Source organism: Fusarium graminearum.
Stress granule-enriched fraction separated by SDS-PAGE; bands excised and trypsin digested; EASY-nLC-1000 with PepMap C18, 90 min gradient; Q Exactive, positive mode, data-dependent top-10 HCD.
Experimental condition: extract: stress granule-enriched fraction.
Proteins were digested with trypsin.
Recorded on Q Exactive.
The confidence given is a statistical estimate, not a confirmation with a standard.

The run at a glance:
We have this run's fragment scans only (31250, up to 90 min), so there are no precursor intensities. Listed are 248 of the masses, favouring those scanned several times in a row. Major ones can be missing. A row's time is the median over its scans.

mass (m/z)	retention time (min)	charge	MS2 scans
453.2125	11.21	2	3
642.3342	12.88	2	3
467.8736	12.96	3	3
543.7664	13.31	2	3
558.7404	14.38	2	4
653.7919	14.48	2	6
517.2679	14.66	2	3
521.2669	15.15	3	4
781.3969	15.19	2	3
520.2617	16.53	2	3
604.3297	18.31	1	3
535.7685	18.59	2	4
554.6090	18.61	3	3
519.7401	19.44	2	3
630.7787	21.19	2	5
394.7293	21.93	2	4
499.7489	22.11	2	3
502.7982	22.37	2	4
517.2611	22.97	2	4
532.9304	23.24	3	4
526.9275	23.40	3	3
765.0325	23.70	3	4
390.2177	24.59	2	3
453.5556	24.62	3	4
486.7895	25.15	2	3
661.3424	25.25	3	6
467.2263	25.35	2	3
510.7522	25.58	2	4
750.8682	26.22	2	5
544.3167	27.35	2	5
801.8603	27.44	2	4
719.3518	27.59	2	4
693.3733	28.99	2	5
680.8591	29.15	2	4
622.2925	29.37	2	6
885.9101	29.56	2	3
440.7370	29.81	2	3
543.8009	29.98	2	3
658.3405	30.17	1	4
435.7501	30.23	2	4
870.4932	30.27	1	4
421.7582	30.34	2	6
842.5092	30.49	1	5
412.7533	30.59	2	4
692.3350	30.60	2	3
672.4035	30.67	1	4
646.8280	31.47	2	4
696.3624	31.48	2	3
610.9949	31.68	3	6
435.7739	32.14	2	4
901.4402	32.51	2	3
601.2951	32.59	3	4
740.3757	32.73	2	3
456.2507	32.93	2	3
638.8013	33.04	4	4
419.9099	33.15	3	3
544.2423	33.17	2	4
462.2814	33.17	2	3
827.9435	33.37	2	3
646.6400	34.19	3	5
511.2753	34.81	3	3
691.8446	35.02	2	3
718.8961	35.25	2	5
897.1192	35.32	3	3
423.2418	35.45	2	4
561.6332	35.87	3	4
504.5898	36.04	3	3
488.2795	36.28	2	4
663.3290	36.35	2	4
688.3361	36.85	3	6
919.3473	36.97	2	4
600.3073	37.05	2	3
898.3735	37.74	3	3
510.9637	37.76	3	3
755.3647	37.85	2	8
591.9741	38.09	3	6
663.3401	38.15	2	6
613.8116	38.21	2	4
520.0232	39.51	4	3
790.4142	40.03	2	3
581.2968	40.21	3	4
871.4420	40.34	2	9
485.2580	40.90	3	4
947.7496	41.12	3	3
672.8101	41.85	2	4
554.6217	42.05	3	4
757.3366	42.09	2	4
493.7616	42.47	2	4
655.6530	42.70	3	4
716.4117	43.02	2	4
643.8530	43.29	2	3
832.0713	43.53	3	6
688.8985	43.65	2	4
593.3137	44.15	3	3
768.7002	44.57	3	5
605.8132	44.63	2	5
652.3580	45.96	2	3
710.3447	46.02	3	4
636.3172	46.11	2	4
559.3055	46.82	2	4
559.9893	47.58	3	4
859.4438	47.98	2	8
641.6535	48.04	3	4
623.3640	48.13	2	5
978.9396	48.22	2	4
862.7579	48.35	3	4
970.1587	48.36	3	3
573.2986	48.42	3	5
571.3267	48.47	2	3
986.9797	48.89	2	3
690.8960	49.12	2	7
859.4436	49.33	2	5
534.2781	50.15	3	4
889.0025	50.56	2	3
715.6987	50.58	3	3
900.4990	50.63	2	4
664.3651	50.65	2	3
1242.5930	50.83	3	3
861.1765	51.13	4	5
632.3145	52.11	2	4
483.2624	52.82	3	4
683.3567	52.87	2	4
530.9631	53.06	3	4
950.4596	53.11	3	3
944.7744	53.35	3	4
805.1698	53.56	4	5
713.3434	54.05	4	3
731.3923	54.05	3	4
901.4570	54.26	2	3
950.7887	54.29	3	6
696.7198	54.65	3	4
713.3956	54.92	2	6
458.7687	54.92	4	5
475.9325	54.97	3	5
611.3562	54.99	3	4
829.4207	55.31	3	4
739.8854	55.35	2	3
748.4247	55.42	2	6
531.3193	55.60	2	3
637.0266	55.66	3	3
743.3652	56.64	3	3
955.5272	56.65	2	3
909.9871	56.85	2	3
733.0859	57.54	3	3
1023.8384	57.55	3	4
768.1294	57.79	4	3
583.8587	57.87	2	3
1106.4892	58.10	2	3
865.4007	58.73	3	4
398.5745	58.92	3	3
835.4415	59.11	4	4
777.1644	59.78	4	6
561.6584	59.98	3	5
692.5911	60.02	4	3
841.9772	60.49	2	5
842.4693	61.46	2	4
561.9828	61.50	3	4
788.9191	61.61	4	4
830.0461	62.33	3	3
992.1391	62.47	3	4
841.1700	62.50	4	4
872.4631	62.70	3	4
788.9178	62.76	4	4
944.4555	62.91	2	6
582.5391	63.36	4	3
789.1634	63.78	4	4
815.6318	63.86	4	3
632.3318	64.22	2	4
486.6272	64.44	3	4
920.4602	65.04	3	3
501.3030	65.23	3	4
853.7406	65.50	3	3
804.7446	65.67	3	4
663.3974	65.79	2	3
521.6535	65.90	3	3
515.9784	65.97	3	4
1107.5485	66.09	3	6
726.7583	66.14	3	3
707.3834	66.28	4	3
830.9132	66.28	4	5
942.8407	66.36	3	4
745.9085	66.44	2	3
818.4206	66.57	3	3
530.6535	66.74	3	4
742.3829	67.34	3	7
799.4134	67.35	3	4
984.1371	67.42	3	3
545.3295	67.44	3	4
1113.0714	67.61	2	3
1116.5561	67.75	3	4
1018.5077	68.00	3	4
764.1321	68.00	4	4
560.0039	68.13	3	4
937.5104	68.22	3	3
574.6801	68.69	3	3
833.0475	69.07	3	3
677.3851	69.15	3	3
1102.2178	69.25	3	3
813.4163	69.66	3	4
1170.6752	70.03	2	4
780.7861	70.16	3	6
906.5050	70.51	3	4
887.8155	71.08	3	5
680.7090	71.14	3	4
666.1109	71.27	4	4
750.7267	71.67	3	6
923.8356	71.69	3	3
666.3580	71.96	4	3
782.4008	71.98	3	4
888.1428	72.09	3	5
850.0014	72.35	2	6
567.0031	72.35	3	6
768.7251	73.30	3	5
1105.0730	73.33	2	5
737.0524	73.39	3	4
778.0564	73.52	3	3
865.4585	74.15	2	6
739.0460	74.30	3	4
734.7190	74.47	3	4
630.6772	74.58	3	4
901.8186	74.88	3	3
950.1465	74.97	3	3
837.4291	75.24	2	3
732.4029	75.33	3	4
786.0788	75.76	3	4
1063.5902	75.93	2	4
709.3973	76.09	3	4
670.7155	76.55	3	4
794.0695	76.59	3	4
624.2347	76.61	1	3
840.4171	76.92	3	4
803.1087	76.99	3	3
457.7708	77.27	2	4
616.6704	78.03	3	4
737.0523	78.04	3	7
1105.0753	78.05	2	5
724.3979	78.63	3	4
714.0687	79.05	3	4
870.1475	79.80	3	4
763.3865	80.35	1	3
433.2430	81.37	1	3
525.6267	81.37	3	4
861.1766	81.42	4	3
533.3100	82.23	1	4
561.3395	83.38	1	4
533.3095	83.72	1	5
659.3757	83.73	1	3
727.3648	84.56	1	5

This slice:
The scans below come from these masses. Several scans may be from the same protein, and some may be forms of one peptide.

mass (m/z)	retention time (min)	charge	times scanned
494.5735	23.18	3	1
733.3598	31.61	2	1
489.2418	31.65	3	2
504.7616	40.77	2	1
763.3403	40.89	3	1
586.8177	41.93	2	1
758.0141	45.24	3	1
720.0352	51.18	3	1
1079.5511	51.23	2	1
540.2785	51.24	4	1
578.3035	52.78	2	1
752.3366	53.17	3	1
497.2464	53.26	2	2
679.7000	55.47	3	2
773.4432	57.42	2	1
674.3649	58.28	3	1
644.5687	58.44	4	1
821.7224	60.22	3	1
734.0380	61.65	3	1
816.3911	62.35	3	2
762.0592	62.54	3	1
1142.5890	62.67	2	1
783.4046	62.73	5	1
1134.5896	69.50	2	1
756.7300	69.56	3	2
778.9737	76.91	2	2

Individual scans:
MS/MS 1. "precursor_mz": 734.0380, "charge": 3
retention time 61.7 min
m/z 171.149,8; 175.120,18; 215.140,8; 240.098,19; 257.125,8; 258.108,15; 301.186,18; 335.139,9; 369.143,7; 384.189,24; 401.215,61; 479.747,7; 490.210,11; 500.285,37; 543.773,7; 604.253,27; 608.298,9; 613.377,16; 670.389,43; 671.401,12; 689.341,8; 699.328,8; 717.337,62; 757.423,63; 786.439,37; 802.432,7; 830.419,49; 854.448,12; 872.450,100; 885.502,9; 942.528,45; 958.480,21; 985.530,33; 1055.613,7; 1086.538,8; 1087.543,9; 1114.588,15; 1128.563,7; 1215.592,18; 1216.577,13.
Annotation: y1 at 175.12, y3 at 401.22, y4 at 500.29, y6 at 670.39, y7 at 757.42, y8 at 872.45, y9 at 985.53, b3 at 490.21, b4 at 604.25, b5 at 717.34, b6 at 830.42, b7 at 958.48, b7++ at 479.75, b8 at 1086.54, b8++ at 543.77, b9 at 1215.59, b9++ at 608.30, y3-NH3 at 384.19, b2-H2O at 335.14, b5-H2O at 699.33, a5 at 689.34, a6 at 802.43, internal-QE-H2O at 240.10, internal-QQ at 257.13, internal-QE at 258.11, b8 13C at 1087.54
First choice: [+42.0106]-YFHNLIQQEIDSGIVPER
Confidence: 0.80
Alternative assignments: none of these (confidence 0.20)

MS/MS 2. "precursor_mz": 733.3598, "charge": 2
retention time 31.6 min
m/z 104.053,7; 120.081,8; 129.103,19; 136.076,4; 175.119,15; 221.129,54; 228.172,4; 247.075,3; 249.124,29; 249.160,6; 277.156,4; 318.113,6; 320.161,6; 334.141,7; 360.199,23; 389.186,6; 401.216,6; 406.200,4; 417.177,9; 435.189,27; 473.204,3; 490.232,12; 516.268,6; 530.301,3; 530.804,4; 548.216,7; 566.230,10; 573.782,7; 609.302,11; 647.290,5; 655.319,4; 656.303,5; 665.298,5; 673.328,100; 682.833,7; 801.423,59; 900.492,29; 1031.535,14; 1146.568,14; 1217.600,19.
Annotation: y1 at 175.12, y3 at 360.20, y6 at 673.33, y7 at 801.42, y7++ at 401.22, y8 at 900.49, y9 at 1031.54, y9++ at 516.27, y10 at 1146.57, y10++ at 573.78, y11 at 1217.60, y11++ at 609.30, y12++ at 682.83, b2 at 249.12, b3 at 320.16, b4 at 435.19, b5 at 566.23, b6 at 665.30, y6-H2O at 655.32, y6-NH3 at 656.30, b4-H2O at 417.18, b5-H2O at 548.22, b6-H2O at 647.29, a2 at 221.13, internal-VK at 228.17, internal-DM at 247.08, internal-ADM at 318.11, internal-FAD at 334.14, imm(M) at 104.05, imm(F) at 120.08
First choice: TFADMVKPTDANR
Confidence: 0.99

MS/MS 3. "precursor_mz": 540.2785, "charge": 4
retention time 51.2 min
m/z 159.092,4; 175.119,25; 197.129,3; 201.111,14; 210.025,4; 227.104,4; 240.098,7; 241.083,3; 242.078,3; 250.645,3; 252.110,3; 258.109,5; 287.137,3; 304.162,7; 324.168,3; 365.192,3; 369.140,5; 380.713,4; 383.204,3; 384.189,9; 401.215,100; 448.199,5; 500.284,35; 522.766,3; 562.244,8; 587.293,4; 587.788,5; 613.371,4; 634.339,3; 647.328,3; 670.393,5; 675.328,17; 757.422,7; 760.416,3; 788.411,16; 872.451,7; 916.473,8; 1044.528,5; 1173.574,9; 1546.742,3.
Annotation: y1 at 175.12, y2 at 304.16, y3 at 401.22, y3++ at 201.11, y4 at 500.28, y4++ at 250.65, y5 at 613.37, y6 at 670.39, y7 at 757.42, y8 at 872.45, b3 at 448.20, b4 at 562.24, b5 at 675.33, b6 at 788.41, b7 at 916.47, b8 at 1044.53, b8++ at 522.77, b9 at 1173.57, b9++ at 587.29, y2-NH3 at 287.14, y3-H2O at 383.20, y3-NH3 at 384.19, a5 at 647.33, a6 at 760.42, internal-VP at 197.13, internal-PE at 227.10, internal-QE-H2O at 240.10, internal-HN at 252.11, internal-QE at 258.11, internal-HNL at 365.19
First choice: YFHNLIQQEIDSGIVPER
Confidence: 0.99

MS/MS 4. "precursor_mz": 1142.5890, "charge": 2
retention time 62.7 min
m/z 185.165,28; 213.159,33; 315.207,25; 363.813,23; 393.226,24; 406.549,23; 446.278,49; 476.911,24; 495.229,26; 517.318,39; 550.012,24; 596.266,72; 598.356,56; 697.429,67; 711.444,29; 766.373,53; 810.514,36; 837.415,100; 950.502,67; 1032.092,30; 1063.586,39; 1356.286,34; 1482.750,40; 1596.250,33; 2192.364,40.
Annotation: y4 at 495.23, y5 at 596.27, y7 at 766.37, y8 at 837.42, y9 at 950.50, y10 at 1063.59, y15 at 1482.75, b2 at 213.16, a2 at 185.17
First choice: IVLGGFSQGGAM[+15.9949]SLLAGLTC[+57.0215]TSK
Confidence: 0.90

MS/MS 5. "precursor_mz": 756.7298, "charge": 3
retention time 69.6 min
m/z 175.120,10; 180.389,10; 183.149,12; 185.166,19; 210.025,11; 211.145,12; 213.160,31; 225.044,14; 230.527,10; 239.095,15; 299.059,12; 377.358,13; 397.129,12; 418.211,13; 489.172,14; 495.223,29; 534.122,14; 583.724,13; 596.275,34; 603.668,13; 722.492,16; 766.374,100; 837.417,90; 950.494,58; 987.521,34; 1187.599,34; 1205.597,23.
Compared with scan 4, the neutral mass is about 16.00 Da lighter. Shared peaks include scan 4's b2, y4, y5, y7, y8 and y9.
Annotation: y4 at 495.22, y5 at 596.28, y7 at 766.37, y8 at 837.42, y9 at 950.49, b2 at 213.16, b11 at 987.52, b13 at 1205.60, b13-H2O at 1187.60, a2 at 185.17
First choice: IVLGGFSQGGAMSLLAGLTC[+57.0215]TSK
Confidence: 0.90

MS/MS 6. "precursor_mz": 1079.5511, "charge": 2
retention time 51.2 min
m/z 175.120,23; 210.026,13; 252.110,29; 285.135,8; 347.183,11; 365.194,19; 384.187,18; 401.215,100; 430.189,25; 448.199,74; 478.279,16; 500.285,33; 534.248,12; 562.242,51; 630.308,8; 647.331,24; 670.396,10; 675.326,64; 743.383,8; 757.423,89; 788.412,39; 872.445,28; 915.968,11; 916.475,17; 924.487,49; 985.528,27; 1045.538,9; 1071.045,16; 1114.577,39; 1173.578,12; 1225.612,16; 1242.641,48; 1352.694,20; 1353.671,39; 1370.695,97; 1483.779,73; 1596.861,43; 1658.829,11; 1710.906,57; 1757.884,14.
Same neutral mass as scan 3, at another charge and at about the same time. Recurring here: that scan's b7, b9, y1, y3, y4, y6, y7 and y8.
Annotation: y1 at 175.12, y3 at 401.22, y4 at 500.29, y6 at 670.40, y7 at 757.42, y8 at 872.45, y9 at 985.53, y10 at 1114.58, y11 at 1242.64, y12 at 1370.70, y13 at 1483.78, y14 at 1596.86, y15 at 1710.91, y16++ at 924.49, b3 at 448.20, b4 at 562.24, b5 at 675.33, b6 at 788.41, b7 at 916.48, b9 at 1173.58, b14 at 1658.83, b15 at 1757.88, y3-NH3 at 384.19, y11-NH3 at 1225.61, y12-H2O at 1352.69, y12-NH3 at 1353.67, y16-NH3++ at 915.97, b3-H2O at 430.19, a4 at 534.25, a5 at 647.33, p-NH3++ at 1071.05, internal-HN at 252.11, internal-FH at 285.14, internal-HNL at 365.19, internal-HNLI at 478.28
First choice: YFHNLIQQEIDSGIVPER
Confidence: 0.99

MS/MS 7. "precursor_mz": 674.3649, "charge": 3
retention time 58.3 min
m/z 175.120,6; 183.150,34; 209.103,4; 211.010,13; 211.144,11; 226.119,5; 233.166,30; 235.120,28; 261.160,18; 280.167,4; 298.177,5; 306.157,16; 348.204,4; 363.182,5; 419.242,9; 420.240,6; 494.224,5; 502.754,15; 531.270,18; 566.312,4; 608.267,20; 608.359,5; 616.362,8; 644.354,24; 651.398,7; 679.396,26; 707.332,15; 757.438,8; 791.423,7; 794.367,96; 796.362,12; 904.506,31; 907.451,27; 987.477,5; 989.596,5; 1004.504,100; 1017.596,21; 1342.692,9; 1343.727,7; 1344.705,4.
Annotation: y1 at 175.12, y2 at 306.16, y3 at 363.18, y4 at 494.22, y5 at 608.27, y6 at 707.33, y7 at 794.37, y8 at 907.45, y9 at 1004.50, y9++ at 502.75, y12 at 1342.69, b2 at 261.16, b5 at 608.36, b6 at 679.40, b8 at 904.51, b9 at 1017.60, y9-NH3 at 987.48, a2 at 233.17, a6 at 651.40, a9 at 989.60, internal-LP-CO at 183.15, internal-HA at 209.10, internal-LP at 211.14, internal-PQ at 226.12, internal-PH at 235.12, internal-PIS-H2O at 280.17, internal-PIS at 298.18, internal-LPH at 348.20, internal-LPHA at 419.24, internal-PHAPQ at 531.27, internal-PHAPQI at 644.35
First choice: FILPHAPQIPISVNMGMR
Confidence: 0.99

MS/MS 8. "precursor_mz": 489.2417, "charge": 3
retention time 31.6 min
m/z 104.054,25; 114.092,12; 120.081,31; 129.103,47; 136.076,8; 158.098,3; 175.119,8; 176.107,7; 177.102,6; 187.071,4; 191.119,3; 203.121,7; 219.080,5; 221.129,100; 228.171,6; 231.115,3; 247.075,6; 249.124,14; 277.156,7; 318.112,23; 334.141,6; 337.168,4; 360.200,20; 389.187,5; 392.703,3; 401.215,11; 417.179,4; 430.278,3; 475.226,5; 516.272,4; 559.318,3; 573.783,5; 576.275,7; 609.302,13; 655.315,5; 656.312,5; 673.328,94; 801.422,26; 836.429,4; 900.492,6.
Same neutral mass as scan 2, at another charge and at about the same time. Recurring here: scan 2's y3, y6, y7, y7++, y8, y9++, y10++ and y11++.
Annotation: y1 at 175.12, y3 at 360.20, y4 at 475.23, y5 at 576.28, y6 at 673.33, y6++ at 337.17, y7 at 801.42, y7++ at 401.22, y8 at 900.49, y9++ at 516.27, y10++ at 573.78, y11++ at 609.30, b2 at 249.12, y6-H2O at 655.32, y7-NH3++ at 392.70, b2-H2O at 231.12, b4-H2O at 417.18, a2 at 221.13, internal-AD at 187.07, internal-DM-CO at 219.08, internal-VK at 228.17, internal-DM at 247.08, internal-ADM at 318.11, internal-FAD at 334.14, imm(M) at 104.05, imm(F) at 120.08
First choice: TFADMVKPTDANR
Confidence: 0.99

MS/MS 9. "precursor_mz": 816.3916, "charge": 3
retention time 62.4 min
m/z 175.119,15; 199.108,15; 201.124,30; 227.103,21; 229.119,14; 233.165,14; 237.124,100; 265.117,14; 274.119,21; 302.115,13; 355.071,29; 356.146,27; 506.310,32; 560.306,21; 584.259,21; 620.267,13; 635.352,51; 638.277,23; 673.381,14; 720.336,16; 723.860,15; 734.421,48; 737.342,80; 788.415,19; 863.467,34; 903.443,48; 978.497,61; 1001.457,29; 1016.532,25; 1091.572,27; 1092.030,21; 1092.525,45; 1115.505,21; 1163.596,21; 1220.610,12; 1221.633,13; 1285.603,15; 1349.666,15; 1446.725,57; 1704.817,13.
Annotation: y1 at 175.12, y4 at 506.31, y5 at 635.35, y6 at 734.42, y7 at 863.47, y8 at 978.50, y9 at 1091.57, y10 at 1220.61, y11 at 1349.67, y12 at 1446.73, y12++ at 723.86, y20++ at 1092.03, b2 at 265.12, b10 at 1001.46, a2 at 237.12, internal-PE-CO at 199.11, internal-LD-CO at 201.12, internal-PE at 227.10, internal-LD at 229.12, internal-PEE at 356.15, internal-PEELD at 584.26, y20++ 13C at 1092.53
First choice: TYPGMGHSAVPEELDEVEAFLR
Confidence: 0.99

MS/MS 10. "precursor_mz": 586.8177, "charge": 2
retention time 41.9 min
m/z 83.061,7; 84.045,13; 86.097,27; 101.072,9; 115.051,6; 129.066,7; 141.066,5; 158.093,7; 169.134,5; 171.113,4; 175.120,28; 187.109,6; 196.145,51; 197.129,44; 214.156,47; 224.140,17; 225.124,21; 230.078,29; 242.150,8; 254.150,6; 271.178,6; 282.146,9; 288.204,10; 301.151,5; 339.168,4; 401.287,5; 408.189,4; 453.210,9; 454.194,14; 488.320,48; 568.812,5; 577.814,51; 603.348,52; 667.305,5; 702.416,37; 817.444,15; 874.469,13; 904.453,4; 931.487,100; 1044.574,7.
Annotation: y1 at 175.12, y2 at 288.20, y3 at 401.29, y4 at 488.32, y5 at 603.35, y6 at 702.42, y7 at 817.44, y8 at 874.47, y9 at 931.49, y10 at 1044.57, b2 at 242.15, y1-NH3 at 158.09, b2-H2O at 224.14, b2-NH3 at 225.12, b3-NH3 at 282.15, b4-NH3 at 339.17, b5-H2O at 453.21, b5-NH3 at 454.19, b7-H2O at 667.31, a1 at 101.07, a2 at 214.16, a3 at 271.18, p-H2O++ at 577.81, internal-GG at 115.05, internal-LG at 171.11, internal-GGD at 230.08, imm(Q-NH3) at 84.05, imm(L/I) at 86.10
First choice: QLGGDVDSLIR
Confidence: 0.99

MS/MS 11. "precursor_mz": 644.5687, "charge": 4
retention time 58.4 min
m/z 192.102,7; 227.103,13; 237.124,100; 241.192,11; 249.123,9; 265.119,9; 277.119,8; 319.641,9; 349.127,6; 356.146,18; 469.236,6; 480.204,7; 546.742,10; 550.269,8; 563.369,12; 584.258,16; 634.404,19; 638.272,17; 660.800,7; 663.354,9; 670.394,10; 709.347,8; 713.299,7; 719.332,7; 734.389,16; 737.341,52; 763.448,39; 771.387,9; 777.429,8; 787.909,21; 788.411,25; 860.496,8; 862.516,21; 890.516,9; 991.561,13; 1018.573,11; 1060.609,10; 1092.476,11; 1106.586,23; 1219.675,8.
Against scan 9, this peptide measures about 128.09 Da heavier. Recurring here: that scan's b2. Moved by the same mass: that scan's y4 to 634.40 (y5 here), y5 to 763.45 (y6 here), y6 to 862.52 (y7 here), y7 to 991.56 (y8 here), y8 to 1106.59 (y9 here).
Annotation: y4 at 563.37, y5 at 634.40, y6 at 763.45, y7 at 862.52, y8 at 991.56, y9 at 1106.59, y10 at 1219.68, y13++ at 787.91, b2 at 265.12, a2 at 237.12, internal-PE at 227.10, internal-PEE at 356.15, internal-PGMGH at 480.20, internal-PEELD at 584.26, internal-PEELDE at 713.30, y13++ 13C at 788.41
First choice: TYPGMGHSAVPEELDEVEAFLRK
Confidence: 0.90

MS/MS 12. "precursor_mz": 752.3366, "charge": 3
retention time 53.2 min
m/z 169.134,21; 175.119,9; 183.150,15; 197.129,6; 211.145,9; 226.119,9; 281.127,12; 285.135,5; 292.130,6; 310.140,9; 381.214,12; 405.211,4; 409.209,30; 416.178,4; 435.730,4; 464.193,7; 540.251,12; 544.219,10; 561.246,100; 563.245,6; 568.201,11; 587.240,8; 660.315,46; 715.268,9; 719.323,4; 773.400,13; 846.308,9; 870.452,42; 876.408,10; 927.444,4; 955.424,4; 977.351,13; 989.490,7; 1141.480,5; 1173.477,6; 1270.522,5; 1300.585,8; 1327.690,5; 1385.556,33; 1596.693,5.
Annotation: y1 at 175.12, y3 at 464.19, y4 at 561.25, y4++ at 281.13, y5 at 660.32, y6 at 773.40, y7 at 870.45, y7++ at 435.73, y11 at 1300.59, y12++ at 719.32, b3 at 310.14, b4 at 409.21, b5 at 540.25, b8 at 955.42, b10 at 1141.48, b11 at 1270.52, b12 at 1385.56, y4-NH3 at 544.22, b3-H2O at 292.13, a4 at 381.21, internal-PV-CO at 169.13, internal-PI-CO at 183.15, internal-PV at 197.13, internal-PI at 211.15, internal-FH at 285.14, internal-MFH at 416.18
First choice: [-17.0265]-QTPVMMFHGEEDPIVPC[+57.0215]ER
Confidence: 0.99

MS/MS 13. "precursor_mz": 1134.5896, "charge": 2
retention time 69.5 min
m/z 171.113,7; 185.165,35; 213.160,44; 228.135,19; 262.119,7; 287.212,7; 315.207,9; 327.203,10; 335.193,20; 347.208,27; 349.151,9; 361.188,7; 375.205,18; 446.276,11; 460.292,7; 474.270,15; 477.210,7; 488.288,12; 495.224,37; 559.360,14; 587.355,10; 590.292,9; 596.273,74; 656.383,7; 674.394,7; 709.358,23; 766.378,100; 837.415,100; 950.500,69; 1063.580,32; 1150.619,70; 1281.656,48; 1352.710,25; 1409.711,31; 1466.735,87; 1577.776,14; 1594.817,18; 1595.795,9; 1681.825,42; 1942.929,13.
The same neutral mass as scan 5, in a different charge state and at about the same time. Recurring here: that scan's b2, y4, y5, y7, y8 and y9.
Annotation: y3 at 335.19, y4 at 495.22, y5 at 596.27, y6 at 709.36, y7 at 766.38, y8 at 837.42, y9 at 950.50, y10 at 1063.58, y11 at 1150.62, y12 at 1281.66, y14 at 1409.71, y15 at 1466.74, y17 at 1681.83, y20 at 1942.93, b2 at 213.16, b6 at 587.36, b7 at 674.39, y4-H2O at 477.21, y16-NH3 at 1577.78, b7-H2O at 656.38, a2 at 185.17, a6 at 559.36, internal-LG at 171.11, internal-LGG at 228.14, internal-GGF at 262.12, internal-VLGG at 327.20, internal-GGFS at 349.15, internal-LGGF at 375.21
First choice: IVLGGFSQGGAMSLLAGLTC[+57.0215]TSK
Confidence: 0.99

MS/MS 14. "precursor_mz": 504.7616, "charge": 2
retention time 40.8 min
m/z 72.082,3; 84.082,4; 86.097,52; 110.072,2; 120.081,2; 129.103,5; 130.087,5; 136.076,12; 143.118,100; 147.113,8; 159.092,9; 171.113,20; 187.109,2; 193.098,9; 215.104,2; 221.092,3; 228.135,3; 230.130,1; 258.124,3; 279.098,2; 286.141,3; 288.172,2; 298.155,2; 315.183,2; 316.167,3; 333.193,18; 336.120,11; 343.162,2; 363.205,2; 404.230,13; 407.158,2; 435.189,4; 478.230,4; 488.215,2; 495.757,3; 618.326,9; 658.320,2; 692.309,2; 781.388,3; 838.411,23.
Annotation: y1 at 147.11, y2 at 333.19, y3 at 404.23, y5 at 618.33, y6 at 781.39, y7 at 838.41, b2 at 171.11, b3 at 228.14, y1-H2O at 129.10, y1-NH3 at 130.09, y2-H2O at 315.18, y2-NH3 at 316.17, b5-H2O at 488.22, b7-H2O at 658.32, a2 at 143.12, p-H2O++ at 495.76, internal-DV-CO at 187.11, internal-GY-CO at 193.10, internal-DV at 215.10, internal-GY at 221.09, internal-AW-CO at 230.13, internal-AW at 258.12, internal-YD at 279.10, internal-DVA at 286.14, internal-GYD at 336.12, internal-GYDV at 435.19, imm(V) at 72.08, imm(K-NH3) at 84.08, imm(L/I) at 86.10, imm(Y) at 136.08, imm(W) at 159.09
First choice: GLGYDVAWK
Confidence: 0.99

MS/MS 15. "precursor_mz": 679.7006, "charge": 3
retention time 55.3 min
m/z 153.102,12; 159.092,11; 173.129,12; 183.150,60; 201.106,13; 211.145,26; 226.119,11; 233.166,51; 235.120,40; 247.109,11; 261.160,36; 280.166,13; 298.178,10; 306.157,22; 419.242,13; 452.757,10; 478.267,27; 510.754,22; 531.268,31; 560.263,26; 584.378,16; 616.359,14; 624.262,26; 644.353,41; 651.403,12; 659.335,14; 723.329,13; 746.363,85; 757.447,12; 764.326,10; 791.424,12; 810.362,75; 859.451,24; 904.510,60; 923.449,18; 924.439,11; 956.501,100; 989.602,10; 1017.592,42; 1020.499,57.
Relative to scan 7, this peptide measures about 16.01 Da heavier. The peaks in common include scan 7's b2, b8, b9 and y2. Moved by the same mass: that scan's y5 to 624.26, y6 to 723.33, y7 to 810.36, y8 to 923.45, y9 to 1020.50.
Annotation: y2 at 306.16, y5 at 624.26, y6 at 723.33, y7 at 810.36, y8 at 923.45, y9 at 1020.50, y9++ at 510.75, b2 at 261.16, b8 at 904.51, b8++ at 452.76, b9 at 1017.59, y5-CH4SO at 560.26, y6-CH4SO at 659.34, y7-CH4SO at 746.36, y8-CH4SO at 859.45, y9-CH4SO at 956.50, a2 at 233.17, a9 at 989.60, internal-PIS-H2O at 280.17, internal-PIS at 298.18, internal-LPHA at 419.24, internal-PHAPQ at 531.27, internal-PHAPQI at 644.35
First choice: FILPHAPQIPISVNM[+15.9949]GMR
Confidence: 0.55
Alternative assignments: FILPHAPQIPISVNMGM[+15.9949]R (confidence 0.35)

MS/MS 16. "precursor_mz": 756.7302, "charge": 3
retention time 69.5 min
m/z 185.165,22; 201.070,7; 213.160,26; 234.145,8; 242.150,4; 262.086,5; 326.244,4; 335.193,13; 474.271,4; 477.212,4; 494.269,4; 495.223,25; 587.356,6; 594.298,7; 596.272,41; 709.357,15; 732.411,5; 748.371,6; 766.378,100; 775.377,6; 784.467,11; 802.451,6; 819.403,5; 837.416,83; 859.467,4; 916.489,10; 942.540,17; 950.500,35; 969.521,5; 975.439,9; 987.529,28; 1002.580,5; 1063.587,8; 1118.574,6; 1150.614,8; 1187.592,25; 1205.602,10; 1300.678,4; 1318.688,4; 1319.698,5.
Same precursor as scan 5 and at about the same time. Recurring here: that scan's b2, b11, b13, y4, y5, y7, y8 and y9.
Annotation: y2 at 234.15, y3 at 335.19, y4 at 495.22, y5 at 596.27, y6 at 709.36, y7 at 766.38, y8 at 837.42, y9 at 950.50, y10 at 1063.59, y11 at 1150.61, b2 at 213.16, b3 at 326.24, b6 at 587.36, b8 at 802.45, b9 at 859.47, b10 at 916.49, b11 at 987.53, b12 at 1118.57, b13 at 1205.60, b14 at 1318.69, y4-H2O at 477.21, y7-H2O at 748.37, y8-H2O at 819.40, b11-H2O at 969.52, b13-H2O at 1187.59, b14-H2O at 1300.68, a2 at 185.17, internal-LAG at 242.15, internal-TC[+57.0215] at 262.09, b14 13C at 1319.70
First choice: IVLGGFSQGGAMSLLAGLTC[+57.0215]TSK
Confidence: 0.99

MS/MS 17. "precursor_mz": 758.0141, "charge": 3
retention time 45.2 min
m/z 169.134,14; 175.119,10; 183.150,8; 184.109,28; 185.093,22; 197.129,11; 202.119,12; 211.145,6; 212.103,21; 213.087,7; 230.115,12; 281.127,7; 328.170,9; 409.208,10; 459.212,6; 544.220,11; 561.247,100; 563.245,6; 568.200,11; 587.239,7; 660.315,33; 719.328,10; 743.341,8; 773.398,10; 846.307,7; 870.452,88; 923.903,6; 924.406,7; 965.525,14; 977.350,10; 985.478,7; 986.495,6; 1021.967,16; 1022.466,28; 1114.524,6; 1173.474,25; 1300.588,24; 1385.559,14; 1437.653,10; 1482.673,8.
Against scan 12, the neutral mass is about 17.03 Da heavier. Shared peaks include that scan's y1, y4, y4++, y5, y6, y7, y11 and y12++.
Annotation: y1 at 175.12, y4 at 561.25, y4++ at 281.13, y5 at 660.32, y6 at 773.40, y7 at 870.45, y8 at 985.48, y9 at 1114.52, y11 at 1300.59, y12 at 1437.65, y12++ at 719.33, y15++ at 923.90, y17++ at 1021.97, b2 at 230.12, y4-NH3 at 544.22, b2-H2O at 212.10, b2-NH3 at 213.09, b4-NH3 at 409.21, b12-NH3 at 1385.56, a2 at 202.12, internal-PV-CO at 169.13, internal-PI-CO at 183.15, internal-PV at 197.13, internal-PI at 211.15, internal-PVM at 328.17, internal-PVMM at 459.21, internal-PVMMFH at 743.34, y15++ 13C at 924.41, y17++ 13C at 1022.47
First choice: QTPVMMFHGEEDPIVPC[+57.0215]ER
Confidence: 0.99

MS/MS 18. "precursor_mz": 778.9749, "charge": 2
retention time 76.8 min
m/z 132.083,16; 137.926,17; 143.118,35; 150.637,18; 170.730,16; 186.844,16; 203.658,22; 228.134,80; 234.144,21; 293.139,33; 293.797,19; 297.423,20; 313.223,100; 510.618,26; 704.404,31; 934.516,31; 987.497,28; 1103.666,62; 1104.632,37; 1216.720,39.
Annotation: y2 at 234.14, y10 at 1103.67, y11 at 1216.72, b3 at 228.13, a2 at 143.12
First choice: LGGILGLSSWLLLSK
Confidence: 0.90

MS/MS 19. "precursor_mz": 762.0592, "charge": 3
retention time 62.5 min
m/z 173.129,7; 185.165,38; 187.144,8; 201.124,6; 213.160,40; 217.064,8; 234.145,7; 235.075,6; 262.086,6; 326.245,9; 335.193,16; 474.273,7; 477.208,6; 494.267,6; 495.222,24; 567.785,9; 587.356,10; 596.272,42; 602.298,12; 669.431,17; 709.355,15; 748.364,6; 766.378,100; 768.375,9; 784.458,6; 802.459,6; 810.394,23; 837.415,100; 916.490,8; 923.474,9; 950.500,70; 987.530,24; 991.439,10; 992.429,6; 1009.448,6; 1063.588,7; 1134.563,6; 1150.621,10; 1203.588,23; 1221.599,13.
Same neutral mass as scan 4, in a different charge state and at about the same time. Shared peaks include scan 4's b2, y4, y5, y7, y8, y9 and y10.
Annotation: y2 at 234.15, y3 at 335.19, y4 at 495.22, y5 at 596.27, y6 at 709.36, y7 at 766.38, y8 at 837.42, y9 at 950.50, y10 at 1063.59, y11 at 1150.62, b2 at 213.16, b3 at 326.25, b6 at 587.36, b10 at 916.49, b11 at 987.53, b12 at 1134.56, b13 at 1221.60, y4-H2O at 477.21, y7-H2O at 748.36, b13-H2O at 1203.59, a2 at 185.17, internal-SL-CO at 173.13, internal-SL at 201.12, internal-M[+15.9949]S-H2O at 217.06, internal-M[+15.9949]S at 235.08, internal-TC[+57.0215] at 262.09
First choice: IVLGGFSQGGAM[+15.9949]SLLAGLTC[+57.0215]TSK
Confidence: 0.99

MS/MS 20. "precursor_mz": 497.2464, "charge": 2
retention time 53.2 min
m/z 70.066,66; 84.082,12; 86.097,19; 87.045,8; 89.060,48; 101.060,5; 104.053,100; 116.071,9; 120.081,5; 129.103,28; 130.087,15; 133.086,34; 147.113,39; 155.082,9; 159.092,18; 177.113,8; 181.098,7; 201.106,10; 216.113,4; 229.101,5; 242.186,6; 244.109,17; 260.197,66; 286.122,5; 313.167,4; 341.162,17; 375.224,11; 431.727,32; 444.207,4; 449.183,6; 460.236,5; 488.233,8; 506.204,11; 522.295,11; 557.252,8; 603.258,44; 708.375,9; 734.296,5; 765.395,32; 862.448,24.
Annotation: y1 at 147.11, y2 at 260.20, y3 at 375.22, y4 at 522.30, y5 at 708.38, y6 at 765.40, y7 at 862.45, y7++ at 431.73, b2 at 229.10, b3 at 286.12, b6 at 734.30, y1-H2O at 129.10, y1-NH3 at 130.09, y2-H2O at 242.19, a2 at 201.11, internal-PG at 155.08, internal-GW-CO at 216.11, internal-GW at 244.11, internal-PGW at 341.16, internal-WFD at 449.18, internal-PGWF at 488.23, internal-GWFD at 506.20, internal-PGWFD at 603.26, imm(P) at 70.07, imm(K-NH3) at 84.08, imm(L/I) at 86.10, imm(M) at 104.05, imm(F) at 120.08, imm(W) at 159.09
First choice: MPGWFDIK
Confidence: 0.99

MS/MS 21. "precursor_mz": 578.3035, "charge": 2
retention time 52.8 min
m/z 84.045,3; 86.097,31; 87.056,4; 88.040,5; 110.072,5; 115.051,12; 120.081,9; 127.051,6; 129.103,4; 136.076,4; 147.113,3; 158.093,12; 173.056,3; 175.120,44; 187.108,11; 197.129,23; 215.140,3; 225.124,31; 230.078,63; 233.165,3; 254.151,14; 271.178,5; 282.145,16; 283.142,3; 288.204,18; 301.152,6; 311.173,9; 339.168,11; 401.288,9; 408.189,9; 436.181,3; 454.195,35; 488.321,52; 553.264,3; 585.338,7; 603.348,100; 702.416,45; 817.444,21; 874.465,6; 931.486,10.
Compared with scan 10, the neutral mass is about 17.03 Da lighter. Recurring here: scan 10's y2, y3, y4, y5, y6, y7, y8 and y9. Shifted by that mass: scan 10's b2 to 225.12.
Annotation: y1 at 175.12, y2 at 288.20, y3 at 401.29, y4 at 488.32, y5 at 603.35, y6 at 702.42, y7 at 817.44, y8 at 874.47, y9 at 931.49, b2 at 225.12, b3 at 282.15, b4 at 339.17, b5 at 454.20, b6 at 553.26, y1-NH3 at 158.09, y2-NH3 at 271.18, y5-H2O at 585.34, b5-H2O at 436.18, a1 at 84.05, a2 at 197.13, a3 at 254.15, a4 at 311.17, internal-GG-CO at 87.06, internal-GG at 115.05, internal-GD at 173.06, internal-GGD at 230.08, imm(L/I) at 86.10, imm(D) at 88.04
First choice: [-17.0265]-QLGGDVDSLIR
Confidence: 0.99

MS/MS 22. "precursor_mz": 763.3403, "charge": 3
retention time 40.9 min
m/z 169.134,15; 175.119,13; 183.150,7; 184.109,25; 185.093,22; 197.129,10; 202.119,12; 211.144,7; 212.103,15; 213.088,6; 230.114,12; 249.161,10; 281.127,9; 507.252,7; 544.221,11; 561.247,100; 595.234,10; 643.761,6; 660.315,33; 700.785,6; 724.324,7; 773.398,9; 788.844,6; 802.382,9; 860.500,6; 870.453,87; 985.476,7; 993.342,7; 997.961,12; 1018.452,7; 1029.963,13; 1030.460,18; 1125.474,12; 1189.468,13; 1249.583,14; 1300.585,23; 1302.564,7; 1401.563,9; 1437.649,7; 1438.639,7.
Compared with scan 17, the neutral mass is about 15.98 Da heavier. Shared peaks include that scan's y4, y4++, y5, y6, y7, y8, y11 and y12. Shifted by that mass, divided by the ion's charge: scan 17's y17++ to 1029.96.
Annotation: y1 at 175.12, y4 at 561.25, y4++ at 281.13, y5 at 660.32, y6 at 773.40, y7 at 870.45, y8 at 985.48, y11 at 1300.59, y12 at 1437.65, y17++ at 1029.96, b2 at 230.11, y4-NH3 at 544.22, y17-CH4SO++ at 997.96, b2-H2O at 212.10, b2-NH3 at 213.09, b11-NH3++ at 643.76, b12-H2O++ at 700.79, a2 at 202.12, internal-PV-CO at 169.13, internal-PI-CO at 183.15, internal-PV at 197.13, internal-PI at 211.14, y17++ 13C at 1030.46
First choice: QTPVM[+15.9949]MFHGEEDPIVPC[+57.0215]ER
Confidence: 0.60
Alternative assignments: QTPVMM[+15.9949]FHGEEDPIVPC[+57.0215]ER (confidence 0.40)

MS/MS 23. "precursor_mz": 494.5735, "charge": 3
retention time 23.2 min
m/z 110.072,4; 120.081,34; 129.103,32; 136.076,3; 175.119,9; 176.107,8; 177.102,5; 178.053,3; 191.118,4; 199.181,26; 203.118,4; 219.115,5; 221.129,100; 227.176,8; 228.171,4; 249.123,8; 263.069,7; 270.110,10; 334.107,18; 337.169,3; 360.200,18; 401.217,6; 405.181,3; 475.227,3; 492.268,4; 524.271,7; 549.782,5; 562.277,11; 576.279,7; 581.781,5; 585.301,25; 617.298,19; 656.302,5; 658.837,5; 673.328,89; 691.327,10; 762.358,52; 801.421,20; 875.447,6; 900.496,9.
Compared with scan 2, this peptide measures about 15.99 Da heavier. Shared peaks include scan 2's b2, y1, y3, y6, y7, y7++ and y8. Moved by the same mass, divided by the ion's charge: that scan's y9++ to 524.27, y10++ to 581.78, y11++ to 617.30.
Annotation: y1 at 175.12, y3 at 360.20, y4 at 475.23, y5 at 576.28, y6 at 673.33, y6++ at 337.17, y7 at 801.42, y7++ at 401.22, y8 at 900.50, y9++ at 524.27, y10++ at 581.78, y11++ at 617.30, b2 at 249.12, y6-NH3 at 656.30, y9-CH4SO++ at 492.27, y10-CH4SO++ at 549.78, y11-CH4SO++ at 585.30, a2 at 221.13, internal-FA-CO at 191.12, internal-FA at 219.12, internal-VK at 228.17, internal-DM[+15.9949] at 263.07, internal-ADM[+15.9949] at 334.11, imm(F) at 120.08
First choice: TFADM[+15.9949]VKPTDANR
Confidence: 0.99

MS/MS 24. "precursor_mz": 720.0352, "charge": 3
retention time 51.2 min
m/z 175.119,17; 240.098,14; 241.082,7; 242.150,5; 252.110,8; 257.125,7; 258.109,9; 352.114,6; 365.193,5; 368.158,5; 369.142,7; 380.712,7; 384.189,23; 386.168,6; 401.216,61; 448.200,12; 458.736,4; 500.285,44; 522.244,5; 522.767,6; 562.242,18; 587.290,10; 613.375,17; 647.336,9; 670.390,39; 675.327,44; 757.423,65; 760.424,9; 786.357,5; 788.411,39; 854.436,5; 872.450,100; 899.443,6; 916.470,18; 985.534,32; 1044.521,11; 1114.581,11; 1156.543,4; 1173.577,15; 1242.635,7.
Same neutral mass as scan 3, in a different charge state and at about the same time. The peaks in common include scan 3's b9++, y1, y3, y4, y5, y6, y7 and y8.
Annotation: y1 at 175.12, y3 at 401.22, y4 at 500.29, y5 at 613.38, y6 at 670.39, y7 at 757.42, y8 at 872.45, y9 at 985.53, y10 at 1114.58, y11 at 1242.64, b3 at 448.20, b4 at 562.24, b5 at 675.33, b6 at 788.41, b7 at 916.47, b7++ at 458.74, b8 at 1044.52, b8++ at 522.77, b9 at 1173.58, b9++ at 587.29, y3-NH3 at 384.19, y8-H2O at 854.44, b7-NH3 at 899.44, b9-NH3 at 1156.54, a5 at 647.34, internal-QE-H2O at 240.10, internal-IQ at 242.15, internal-HN at 252.11, internal-QQ at 257.13, internal-QE at 258.11, internal-HNL at 365.19, internal-QQE-H2O at 368.16, internal-QQE at 386.17
First choice: YFHNLIQQEIDSGIVPER
Confidence: 0.99

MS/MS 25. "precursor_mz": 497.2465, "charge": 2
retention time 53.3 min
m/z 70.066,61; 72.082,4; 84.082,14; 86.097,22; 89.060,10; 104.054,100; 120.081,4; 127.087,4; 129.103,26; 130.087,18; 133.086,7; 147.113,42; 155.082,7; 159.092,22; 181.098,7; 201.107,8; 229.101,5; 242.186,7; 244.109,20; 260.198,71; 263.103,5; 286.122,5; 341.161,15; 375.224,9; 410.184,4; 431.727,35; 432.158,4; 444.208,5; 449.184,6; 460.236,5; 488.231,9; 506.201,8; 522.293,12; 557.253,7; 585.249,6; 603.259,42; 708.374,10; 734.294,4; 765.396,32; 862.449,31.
The same precursor as scan 20 and at about the same time. The peaks in common include scan 20's y1, y2, y3, y4, y5, y6, y7 and y7++.
Annotation: y1 at 147.11, y2 at 260.20, y3 at 375.22, y4 at 522.29, y5 at 708.37, y6 at 765.40, y7 at 862.45, y7++ at 431.73, b2 at 229.10, b3 at 286.12, b6 at 734.29, y1-H2O at 129.10, y1-NH3 at 130.09, y2-H2O at 242.19, a2 at 201.11, internal-PG-CO at 127.09, internal-PG at 155.08, internal-GW at 244.11, internal-FD at 263.10, internal-PGW at 341.16, internal-WFD at 449.18, internal-PGWF at 488.23, internal-GWFD at 506.20, internal-PGWFD at 603.26, imm(P) at 70.07, imm(K-NH3) at 84.08, imm(L/I) at 86.10, imm(M) at 104.05, imm(F) at 120.08, imm(W) at 159.09
First choice: MPGWFDIK
Confidence: 0.99

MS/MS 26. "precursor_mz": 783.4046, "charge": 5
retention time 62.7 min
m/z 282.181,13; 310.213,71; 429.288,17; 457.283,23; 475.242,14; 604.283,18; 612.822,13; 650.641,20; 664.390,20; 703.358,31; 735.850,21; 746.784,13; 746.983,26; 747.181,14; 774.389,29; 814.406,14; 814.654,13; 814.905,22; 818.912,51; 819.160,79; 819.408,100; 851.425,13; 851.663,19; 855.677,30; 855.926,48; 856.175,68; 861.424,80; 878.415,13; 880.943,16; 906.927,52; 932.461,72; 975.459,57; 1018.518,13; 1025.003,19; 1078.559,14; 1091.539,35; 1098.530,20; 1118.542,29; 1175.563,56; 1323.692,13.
Annotation: y3 at 475.24, y4 at 604.28, y5 at 703.36, y6 at 774.39, y7 at 861.42, y8 at 932.46, y9 at 1118.54, y10 at 1175.56, y13++ at 735.85, y16++ at 878.42, y17++ at 906.93, y18++ at 975.46, y18+++ at 650.64, y20++ at 1098.53, y31+++ at 1091.54, b3 at 282.18, internal-PLV at 310.21, internal-PLVF at 457.28
First choice: IAPLVFPAASQHTATVIFVHGLGDTGHGWASAVENWR
Confidence: 0.90

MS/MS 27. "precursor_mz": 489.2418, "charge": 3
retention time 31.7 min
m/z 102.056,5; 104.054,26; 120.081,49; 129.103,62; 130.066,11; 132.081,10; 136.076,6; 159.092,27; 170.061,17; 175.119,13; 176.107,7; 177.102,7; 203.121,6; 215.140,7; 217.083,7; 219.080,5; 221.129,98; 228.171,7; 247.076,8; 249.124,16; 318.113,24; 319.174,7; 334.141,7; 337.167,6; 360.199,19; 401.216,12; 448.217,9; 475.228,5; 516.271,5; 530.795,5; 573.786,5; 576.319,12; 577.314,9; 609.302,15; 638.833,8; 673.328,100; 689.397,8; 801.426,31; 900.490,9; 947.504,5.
Same precursor as scan 8 and at about the same time. Recurring here: scan 8's y6, y6++, y7, y7++, y8, y9++, y10++ and y11++.
Annotation: y1 at 175.12, y3 at 360.20, y4 at 475.23, y6 at 673.33, y6++ at 337.17, y7 at 801.43, y7++ at 401.22, y8 at 900.49, y9++ at 516.27, y10++ at 573.79, y11++ at 609.30, b2 at 249.12, a2 at 221.13, internal-TD at 217.08, internal-DM-CO at 219.08, internal-VK at 228.17, internal-DM at 247.08, internal-ADM at 318.11, internal-FAD at 334.14, imm(M) at 104.05, imm(F) at 120.08
First choice: TFADMVKPTDANR
Confidence: 0.99

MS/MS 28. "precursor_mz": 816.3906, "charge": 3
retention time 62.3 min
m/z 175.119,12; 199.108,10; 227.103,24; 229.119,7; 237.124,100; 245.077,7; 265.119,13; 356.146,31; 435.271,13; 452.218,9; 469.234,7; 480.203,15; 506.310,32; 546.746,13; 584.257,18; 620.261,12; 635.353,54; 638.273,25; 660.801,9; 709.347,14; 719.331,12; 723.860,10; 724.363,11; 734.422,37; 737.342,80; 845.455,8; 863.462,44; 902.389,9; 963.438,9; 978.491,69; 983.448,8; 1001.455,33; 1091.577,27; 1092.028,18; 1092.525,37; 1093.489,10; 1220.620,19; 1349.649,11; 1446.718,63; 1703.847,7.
Same precursor as scan 9 and at about the same time. The peaks in common include scan 9's y7, y8, y9, y10, y11, y12, y12++ and y20++.
Annotation: y1 at 175.12, y3 at 435.27, y4 at 506.31, y5 at 635.35, y6 at 734.42, y7 at 863.46, y8 at 978.49, y9 at 1091.58, y10 at 1220.62, y11 at 1349.65, y12 at 1446.72, y12++ at 723.86, y15 at 1703.85, y20++ at 1092.03, b2 at 265.12, b9 at 902.39, b10 at 1001.46, y7-H2O at 845.46, b10-H2O at 983.45, a2 at 237.12, internal-PE-CO at 199.11, internal-PE at 227.10, internal-LD at 229.12, internal-DE at 245.08, internal-PEE at 356.15, internal-PEEL at 469.23, internal-PGMGH at 480.20, internal-PEELD at 584.26, y12++ 13C at 724.36, y20++ 13C at 1092.53
First choice: TYPGMGHSAVPEELDEVEAFLR
Confidence: 0.99

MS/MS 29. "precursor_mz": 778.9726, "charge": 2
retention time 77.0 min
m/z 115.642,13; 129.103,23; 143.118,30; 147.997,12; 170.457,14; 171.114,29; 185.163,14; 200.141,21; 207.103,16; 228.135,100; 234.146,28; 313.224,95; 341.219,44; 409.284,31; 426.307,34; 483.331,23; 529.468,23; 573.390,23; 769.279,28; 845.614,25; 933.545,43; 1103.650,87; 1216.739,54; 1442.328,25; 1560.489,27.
Same precursor as scan 18 and at about the same time. Shared peaks include scan 18's b3, y2, y10 and y11.
Annotation: y2 at 234.15, y8 at 933.55, y10 at 1103.65, y11 at 1216.74, b2 at 171.11, b3 at 228.14, b4 at 341.22, y1-H2O at 129.10, a2 at 143.12, a3 at 200.14, a4 at 313.22
First choice: LGGILGLSSWLLLSK
Confidence: 0.99

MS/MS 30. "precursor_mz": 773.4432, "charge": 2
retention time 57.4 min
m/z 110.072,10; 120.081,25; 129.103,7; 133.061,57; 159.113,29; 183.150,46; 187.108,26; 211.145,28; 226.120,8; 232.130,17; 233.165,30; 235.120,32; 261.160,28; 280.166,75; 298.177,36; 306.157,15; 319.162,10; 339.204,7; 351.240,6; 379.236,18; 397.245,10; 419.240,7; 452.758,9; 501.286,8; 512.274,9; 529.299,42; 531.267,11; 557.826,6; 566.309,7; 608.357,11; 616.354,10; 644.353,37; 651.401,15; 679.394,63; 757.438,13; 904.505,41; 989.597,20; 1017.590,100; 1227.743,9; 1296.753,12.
Compared with scan 7, the neutral mass is about 475.20 Da lighter. The peaks in common include that scan's b2, b5, b6, b8 and b9. Shifted by that mass: that scan's y5 to 133.06 (y1 here), y6 to 232.13 (y2 here), y7 to 319.16 (y3 here), y9 to 529.30 (y5 here).
Annotation: y1 at 133.06, y2 at 232.13, y3 at 319.16, y5 at 529.30, b2 at 261.16, b5 at 608.36, b6 at 679.39, b8 at 904.51, b8++ at 452.76, b9 at 1017.59, b10++ at 557.83, y5-NH3 at 512.27, b12-H2O at 1296.75, a2 at 233.17, a6 at 651.40, a9 at 989.60, internal-SV-CO at 159.11, internal-LP-CO at 183.15, internal-SV at 187.11, internal-LP at 211.15, internal-PQ at 226.12, internal-PH at 235.12, internal-PIS-H2O at 280.17, internal-PIS at 298.18, internal-PHA at 306.16, internal-PQI at 339.20, internal-PISV at 397.25, internal-LPHA at 419.24, internal-PHAPQ at 531.27, internal-PHAPQI at 644.35, imm(H) at 110.07, imm(F) at 120.08
First choice: FILPHAPQIPISVN
Confidence: 0.99

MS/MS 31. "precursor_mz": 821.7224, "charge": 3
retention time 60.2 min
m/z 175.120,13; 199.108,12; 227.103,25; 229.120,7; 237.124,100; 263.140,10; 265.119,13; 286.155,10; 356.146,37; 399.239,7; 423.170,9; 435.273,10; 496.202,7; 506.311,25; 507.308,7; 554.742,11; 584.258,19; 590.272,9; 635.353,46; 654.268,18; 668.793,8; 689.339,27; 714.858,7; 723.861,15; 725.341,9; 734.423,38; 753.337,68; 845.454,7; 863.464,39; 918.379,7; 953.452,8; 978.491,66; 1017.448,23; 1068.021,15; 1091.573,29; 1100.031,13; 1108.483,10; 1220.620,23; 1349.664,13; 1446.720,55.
Against scan 9, this peptide measures about 15.99 Da heavier. Recurring here: that scan's y6, y7, y8, y9, y10, y11, y12 and y12++. Shifted by that mass, divided by the ion's charge: scan 9's b10 to 1017.45, y20++ to 1100.03.
Annotation: y1 at 175.12, y3 at 435.27, y4 at 506.31, y5 at 635.35, y6 at 734.42, y7 at 863.46, y8 at 978.49, y9 at 1091.57, y10 at 1220.62, y11 at 1349.66, y12 at 1446.72, y12++ at 723.86, y20++ at 1100.03, b2 at 265.12, b9 at 918.38, b10 at 1017.45, y7-H2O at 845.45, y12-H2O++ at 714.86, y20-CH4SO++ at 1068.02, b10-CH4SO at 953.45, a2 at 237.12, internal-PE-CO at 199.11, internal-PE at 227.10, internal-LD at 229.12, internal-PEE at 356.15, internal-PGM[+15.9949]GH at 496.20, internal-PEELD at 584.26
First choice: TYPGM[+15.9949]GHSAVPEELDEVEAFLR
Confidence: 0.98

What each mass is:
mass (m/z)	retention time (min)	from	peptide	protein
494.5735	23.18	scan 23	TFADM[+15.9949]VKPTDANR	FGRAMPH1_01T20223
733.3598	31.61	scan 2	TFADMVKPTDANR	FGRAMPH1_01T20223
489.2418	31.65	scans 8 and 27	TFADMVKPTDANR	FGRAMPH1_01T20223
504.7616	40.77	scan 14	GLGYDVAWK	FGRAMPH1_01T20223
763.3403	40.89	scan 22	QTPVM[+15.9949]MFHGEEDPIVPC[+57.0215]ER (site uncertain)	FGRAMPH1_01T20223
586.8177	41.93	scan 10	QLGGDVDSLIR	FGRAMPH1_01T20223
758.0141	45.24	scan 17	QTPVMMFHGEEDPIVPC[+57.0215]ER	FGRAMPH1_01T20223
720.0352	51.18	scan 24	YFHNLIQQEIDSGIVPER	FGRAMPH1_01T20223
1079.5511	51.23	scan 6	YFHNLIQQEIDSGIVPER	FGRAMPH1_01T20223
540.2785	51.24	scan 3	YFHNLIQQEIDSGIVPER	FGRAMPH1_01T20223
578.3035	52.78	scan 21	[-17.0265]-QLGGDVDSLIR	FGRAMPH1_01T20223
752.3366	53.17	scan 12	[-17.0265]-QTPVMMFHGEEDPIVPC[+57.0215]ER	FGRAMPH1_01T20223
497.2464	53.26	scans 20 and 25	MPGWFDIK	FGRAMPH1_01T20223
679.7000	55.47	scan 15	FILPHAPQIPISVNM[+15.9949]GMR (site uncertain)	FGRAMPH1_01T20223
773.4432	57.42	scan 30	FILPHAPQIPISVN	FGRAMPH1_01T20223
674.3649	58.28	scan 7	FILPHAPQIPISVNMGMR	FGRAMPH1_01T20223
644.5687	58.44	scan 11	TYPGMGHSAVPEELDEVEAFLRK	FGRAMPH1_01T20223
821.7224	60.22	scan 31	TYPGM[+15.9949]GHSAVPEELDEVEAFLR	FGRAMPH1_01T20223
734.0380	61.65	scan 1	[+42.0106]-YFHNLIQQEIDSGIVPER (uncertain)	FGRAMPH1_01T20223, if the peptide is right
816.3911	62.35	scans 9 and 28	TYPGMGHSAVPEELDEVEAFLR	FGRAMPH1_01T20223
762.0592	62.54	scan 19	IVLGGFSQGGAM[+15.9949]SLLAGLTC[+57.0215]TSK	FGRAMPH1_01T20223
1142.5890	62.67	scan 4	IVLGGFSQGGAM[+15.9949]SLLAGLTC[+57.0215]TSK	FGRAMPH1_01T20223
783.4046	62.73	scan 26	IAPLVFPAASQHTATVIFVHGLGDTGHGWASAVENWR	FGRAMPH1_01T20223
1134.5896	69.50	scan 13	IVLGGFSQGGAMSLLAGLTC[+57.0215]TSK	FGRAMPH1_01T20223
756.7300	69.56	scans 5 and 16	IVLGGFSQGGAMSLLAGLTC[+57.0215]TSK	FGRAMPH1_01T20223
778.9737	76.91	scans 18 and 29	LGGILGLSSWLLLSK	FGRAMPH1_01T20223

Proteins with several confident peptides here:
- Scans 2, 3, 4, 5, 6, 7, 8, 9, 10, 11, 12, 13, 14, 15, 16, 17, 18, 19, 20, 21, 22, 23, 24, 25, 26, 27, 28, 29, 30 and 31: 13 peptides of Acyl-protein thioesterase 1 (FGRAMPH1_01T20223, Q4I8Q4, Gibberella zeae). These scans cover residues 6-42, 52-88, 101-188 and 198-229 of its 235 residues. Scan 1 may belong here too.